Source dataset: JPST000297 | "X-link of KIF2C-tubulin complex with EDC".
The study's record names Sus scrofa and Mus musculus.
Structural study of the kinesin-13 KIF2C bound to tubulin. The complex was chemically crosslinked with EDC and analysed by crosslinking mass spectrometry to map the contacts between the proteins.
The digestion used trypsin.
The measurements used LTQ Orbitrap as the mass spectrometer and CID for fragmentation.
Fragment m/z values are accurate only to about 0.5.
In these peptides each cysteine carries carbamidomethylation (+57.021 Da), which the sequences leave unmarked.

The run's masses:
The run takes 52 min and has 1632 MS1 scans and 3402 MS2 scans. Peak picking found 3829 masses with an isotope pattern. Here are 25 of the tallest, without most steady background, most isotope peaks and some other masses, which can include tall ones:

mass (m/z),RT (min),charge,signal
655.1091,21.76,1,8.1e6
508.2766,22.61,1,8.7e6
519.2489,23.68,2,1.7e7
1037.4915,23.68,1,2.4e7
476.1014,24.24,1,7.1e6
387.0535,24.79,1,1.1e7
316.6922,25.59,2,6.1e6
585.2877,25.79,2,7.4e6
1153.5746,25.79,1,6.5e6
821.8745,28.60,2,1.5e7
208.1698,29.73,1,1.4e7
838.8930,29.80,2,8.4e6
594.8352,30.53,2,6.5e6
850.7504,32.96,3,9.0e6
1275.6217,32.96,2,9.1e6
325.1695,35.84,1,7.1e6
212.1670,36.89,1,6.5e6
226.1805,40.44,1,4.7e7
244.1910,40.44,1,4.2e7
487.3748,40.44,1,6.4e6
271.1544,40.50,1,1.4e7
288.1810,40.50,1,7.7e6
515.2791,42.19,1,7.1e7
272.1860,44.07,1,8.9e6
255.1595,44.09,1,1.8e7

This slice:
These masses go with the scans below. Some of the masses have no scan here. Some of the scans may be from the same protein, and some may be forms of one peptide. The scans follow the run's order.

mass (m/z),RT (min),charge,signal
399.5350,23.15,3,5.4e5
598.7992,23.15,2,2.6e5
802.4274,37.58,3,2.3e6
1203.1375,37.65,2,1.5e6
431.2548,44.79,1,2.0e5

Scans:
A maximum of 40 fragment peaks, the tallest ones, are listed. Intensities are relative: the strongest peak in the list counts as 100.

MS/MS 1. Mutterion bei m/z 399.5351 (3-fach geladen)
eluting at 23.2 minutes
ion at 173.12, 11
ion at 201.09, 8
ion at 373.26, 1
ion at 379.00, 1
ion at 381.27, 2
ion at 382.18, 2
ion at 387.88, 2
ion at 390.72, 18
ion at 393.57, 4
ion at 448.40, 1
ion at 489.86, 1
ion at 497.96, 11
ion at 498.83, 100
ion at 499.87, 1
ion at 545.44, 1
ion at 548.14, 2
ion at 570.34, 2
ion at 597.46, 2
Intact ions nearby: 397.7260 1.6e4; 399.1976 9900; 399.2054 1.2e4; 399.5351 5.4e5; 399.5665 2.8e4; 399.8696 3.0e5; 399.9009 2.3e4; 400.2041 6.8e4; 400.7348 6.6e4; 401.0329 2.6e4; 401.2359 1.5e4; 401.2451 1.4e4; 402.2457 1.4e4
Annotated peaks: 498.83 [y8^2], 390.72 [y6^2], 173.12 [a2], 201.09 [b2], 393.57 [precursor-H2O^3], 570.34 [y4]
Sequence: TVTDPIEEHR
Estimated confidence: 99%
Alternatives: n/a
Source protein: Kinesin-like protein KIF2C (Kif2c, Q922S8)

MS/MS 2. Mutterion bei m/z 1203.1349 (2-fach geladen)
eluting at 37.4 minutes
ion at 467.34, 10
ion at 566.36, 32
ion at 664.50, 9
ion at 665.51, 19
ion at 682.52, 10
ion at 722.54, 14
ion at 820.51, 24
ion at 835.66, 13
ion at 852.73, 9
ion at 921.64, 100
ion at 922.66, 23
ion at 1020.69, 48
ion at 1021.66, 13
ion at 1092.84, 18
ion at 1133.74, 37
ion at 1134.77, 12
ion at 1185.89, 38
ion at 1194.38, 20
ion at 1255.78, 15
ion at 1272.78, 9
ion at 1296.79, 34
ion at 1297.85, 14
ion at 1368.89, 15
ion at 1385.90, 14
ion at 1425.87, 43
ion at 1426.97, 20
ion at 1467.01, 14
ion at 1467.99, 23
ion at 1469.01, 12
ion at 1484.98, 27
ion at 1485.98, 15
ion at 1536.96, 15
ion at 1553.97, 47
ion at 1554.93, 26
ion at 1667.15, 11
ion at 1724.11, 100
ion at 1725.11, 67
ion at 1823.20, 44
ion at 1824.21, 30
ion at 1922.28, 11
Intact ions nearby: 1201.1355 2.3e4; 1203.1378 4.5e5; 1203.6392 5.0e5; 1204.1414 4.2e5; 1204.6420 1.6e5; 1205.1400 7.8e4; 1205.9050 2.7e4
Annotated peaks: 1724.11 [y15], 921.64 [y8], 1725.11 [y15 iso1], 1020.69 [y9], 1553.97 [y13], 1823.20 [y16], 1425.87 [y12], 1133.74 [y10], 1296.79 [y11], 566.36 [b5-NH3], 1824.21 [y16 iso1], 1484.98 [b13], 1554.93 [y13 iso1], 820.51 [y7], 1467.99 [b13-NH3], 922.66 [y8 iso1], 1194.38 [precursor-H2O^2], 1426.97 [y12 iso1], 665.51 [b6-NH3], 1485.98 [b13 iso1], 1368.89 [b12-NH3], 1255.78 [b11-NH3], 1536.96 [y13-NH3], 1385.90 [b12], 722.54 [b7-NH3], 1297.85 [y11 iso1], 1467.01 [b13-H2O], 835.66 [b8-NH3], 1021.66 [y9 iso1], 1134.77 [y10 iso1], 1469.01 [b13-NH3 iso1], 1922.28 [y17], 1667.15 [y14], 467.34 [b4-NH3], 682.52 [b6], 664.50 [b6-H2O], 852.73 [b8], 1272.78 [b11]
Sequence: QQVQVVGLQEYLVTCADDVIK
Estimated confidence: 99%
Alternatives: n/a
Source protein: Kinesin-like protein KIF2C (Kif2c, Q922S8)

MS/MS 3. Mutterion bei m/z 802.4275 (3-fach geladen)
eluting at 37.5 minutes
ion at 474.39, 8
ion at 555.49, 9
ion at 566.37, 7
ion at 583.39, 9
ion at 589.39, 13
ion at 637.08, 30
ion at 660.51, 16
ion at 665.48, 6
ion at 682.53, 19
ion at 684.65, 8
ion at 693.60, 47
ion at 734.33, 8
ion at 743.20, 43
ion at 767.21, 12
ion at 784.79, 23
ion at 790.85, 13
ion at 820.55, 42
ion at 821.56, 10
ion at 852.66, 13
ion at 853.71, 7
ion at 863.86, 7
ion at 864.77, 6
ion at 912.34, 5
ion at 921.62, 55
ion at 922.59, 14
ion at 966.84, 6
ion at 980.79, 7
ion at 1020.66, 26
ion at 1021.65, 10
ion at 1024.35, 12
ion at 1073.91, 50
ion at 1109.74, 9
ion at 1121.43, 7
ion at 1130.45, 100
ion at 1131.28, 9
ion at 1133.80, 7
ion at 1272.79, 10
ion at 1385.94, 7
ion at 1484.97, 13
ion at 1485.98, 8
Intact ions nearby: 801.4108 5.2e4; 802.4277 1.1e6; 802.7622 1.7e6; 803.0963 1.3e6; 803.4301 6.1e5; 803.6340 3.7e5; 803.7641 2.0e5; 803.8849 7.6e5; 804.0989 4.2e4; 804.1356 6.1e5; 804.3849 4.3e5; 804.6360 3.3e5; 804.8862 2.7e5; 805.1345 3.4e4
Same neutral mass as scan 2, in a different charge state and at about the same time. Shared peaks include scan 2's b8, b11, b12, b13, y7, y8, y9 and y10.
Annotated peaks: 1130.45 [b20^2], 921.62 [y8], 1073.91 [b19^2], 693.60 [b12^2], 743.20 [b13^2], 820.55 [y7], 637.08 [b11^2], 1020.66 [y9], 784.79 [b14-H2O^2], 682.53 [b6], 660.51 [y6], 922.59 [y8 iso1], 1484.97 [b13], 852.66 [b8], 589.39 [y5], 1024.35 [b18^2], 1272.79 [b11], 1021.65 [y9 iso1], 821.56 [y7 iso1], 1109.74 [b10], 583.39 [b5], 555.49 [b10^2 or a5], 684.65 [b12-H2O^2], 474.39 [y4], 1485.98 [b13 iso1], 1133.80 [y10], 566.37 [b5-NH3], 1385.94 [b12], 980.79 [b9], 1121.43 [b20-H2O^2], 665.48 [b6-NH3], 966.84 [b17^2], 912.34 [y16^2]
Sequence: QQVQVVGLQEYLVTCADDVIK
Estimated confidence: 99%
Alternatives: n/a
Source protein: Kinesin-like protein KIF2C (Kif2c, Q922S8)

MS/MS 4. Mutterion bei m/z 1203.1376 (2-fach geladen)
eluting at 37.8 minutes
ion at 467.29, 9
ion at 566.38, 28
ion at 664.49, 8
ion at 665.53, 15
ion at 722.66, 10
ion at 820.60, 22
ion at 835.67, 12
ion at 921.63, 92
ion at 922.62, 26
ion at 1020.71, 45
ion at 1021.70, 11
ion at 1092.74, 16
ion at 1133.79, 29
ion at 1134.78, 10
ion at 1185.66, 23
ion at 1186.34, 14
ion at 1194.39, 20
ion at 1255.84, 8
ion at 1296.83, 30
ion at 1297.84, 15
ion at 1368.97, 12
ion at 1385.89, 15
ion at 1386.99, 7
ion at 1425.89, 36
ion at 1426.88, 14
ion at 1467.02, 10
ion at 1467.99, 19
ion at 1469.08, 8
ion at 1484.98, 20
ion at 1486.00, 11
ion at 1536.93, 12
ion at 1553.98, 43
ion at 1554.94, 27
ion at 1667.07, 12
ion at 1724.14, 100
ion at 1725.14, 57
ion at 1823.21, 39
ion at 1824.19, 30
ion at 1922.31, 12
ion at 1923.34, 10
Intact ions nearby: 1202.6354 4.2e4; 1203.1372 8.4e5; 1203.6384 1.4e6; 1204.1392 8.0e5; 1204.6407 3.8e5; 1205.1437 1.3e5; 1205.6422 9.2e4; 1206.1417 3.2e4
Same neutral mass as scan 3, in a different charge state and at about the same time. Shared peaks include that scan's b12, b13, y7, y8, y9 and y10.
Annotated peaks: 1724.14 [y15], 921.63 [y8], 1725.14 [y15 iso1], 1020.71 [y9], 1553.98 [y13], 1823.21 [y16], 1425.89 [y12], 1824.19 [y16 iso1], 1296.83 [y11], 1133.79 [y10], 566.38 [b5-NH3], 1554.94 [y13 iso1], 922.62 [y8 iso1], 820.60 [y7], 1194.39 [precursor-H2O^2], 1484.98 [b13], 1467.99 [b13-NH3], 1092.74 [b10-NH3], 1297.84 [y11 iso1], 1385.89 [b12], 665.53 [b6-NH3], 1426.88 [y12 iso1], 1922.31 [y17], 1368.97 [b12-NH3], 1667.07 [y14], 1536.93 [y13-NH3], 835.67 [b8-NH3], 1021.70 [y9 iso1], 1486.00 [b13 iso1], 1923.34 [y17 iso1], 722.66 [b7-NH3], 1467.02 [b13-H2O], 1134.78 [y10 iso1], 467.29 [b4-NH3], 1469.08 [b13-NH3 iso1], 1255.84 [b11-NH3], 664.49 [b6-H2O], 1386.99 [b12 iso1]
Sequence: QQVQVVGLQEYLVTCADDVIK
Estimated confidence: 99%
Alternatives: n/a
Source protein: Kinesin-like protein KIF2C (Kif2c, Q922S8)

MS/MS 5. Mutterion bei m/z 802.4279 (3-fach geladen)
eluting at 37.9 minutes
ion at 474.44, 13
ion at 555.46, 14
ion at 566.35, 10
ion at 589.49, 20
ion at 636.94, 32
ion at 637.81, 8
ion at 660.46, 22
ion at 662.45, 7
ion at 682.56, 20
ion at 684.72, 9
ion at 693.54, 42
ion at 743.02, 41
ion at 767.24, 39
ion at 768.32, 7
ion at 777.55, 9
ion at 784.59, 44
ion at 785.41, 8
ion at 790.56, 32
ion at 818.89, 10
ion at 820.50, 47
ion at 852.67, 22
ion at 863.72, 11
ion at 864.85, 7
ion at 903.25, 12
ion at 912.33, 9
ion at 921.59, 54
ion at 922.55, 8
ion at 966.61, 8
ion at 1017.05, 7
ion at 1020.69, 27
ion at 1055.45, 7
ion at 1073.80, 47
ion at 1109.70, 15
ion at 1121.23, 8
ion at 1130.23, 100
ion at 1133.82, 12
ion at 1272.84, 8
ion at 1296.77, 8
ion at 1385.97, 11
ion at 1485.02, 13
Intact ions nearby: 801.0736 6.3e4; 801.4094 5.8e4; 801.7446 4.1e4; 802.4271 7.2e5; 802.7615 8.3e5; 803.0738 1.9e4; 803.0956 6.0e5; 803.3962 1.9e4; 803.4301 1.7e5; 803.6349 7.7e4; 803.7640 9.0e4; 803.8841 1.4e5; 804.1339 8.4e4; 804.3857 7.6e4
The same precursor as scan 3 and at about the same time. Recurring here: that scan's y4, y5, y6, y7, y8, y9, y10 and y16^2.
Annotated peaks: 1130.23 [b20^2], 921.59 [y8], 820.50 [y7], 1073.80 [b19^2], 784.59 [b14-H2O^2], 693.54 [b12^2], 743.02 [b13^2], 636.94 [b11^2], 1020.69 [y9], 660.46 [y6], 852.67 [b8], 589.49 [y5], 682.56 [b6], 1109.70 [b10], 555.46 [b10^2 or a5], 474.44 [y4], 1485.02 [b13], 903.25 [y16-H2O^2], 1133.82 [y10], 1385.97 [b12], 912.33 [y16^2], 777.55 [y13^2], 684.72 [b12-H2O^2], 1121.23 [b20-H2O^2], 1272.84 [b11], 922.55 [y8 iso1], 1296.77 [y11], 966.61 [b17^2]
Sequence: QQVQVVGLQEYLVTCADDVIK
Estimated confidence: 99%
Alternatives: n/a
Source protein: Kinesin-like protein KIF2C (Kif2c, Q922S8)

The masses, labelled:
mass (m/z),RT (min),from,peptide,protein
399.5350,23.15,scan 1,TVTDPIEEHR,Kif2c
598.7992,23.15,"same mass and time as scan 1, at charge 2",TVTDPIEEHR,Kif2c
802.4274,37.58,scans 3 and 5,QQVQVVGLQEYLVTCADDVIK,Kif2c
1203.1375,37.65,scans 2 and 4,QQVQVVGLQEYLVTCADDVIK,Kif2c
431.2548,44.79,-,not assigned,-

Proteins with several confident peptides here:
- Scans 1, 2, 3, 4 and 5: 2 peptides of Kinesin-like protein KIF2C (Kif2c, Q922S8). These scans cover residues 245-254 and 423-443 of its 721 residues.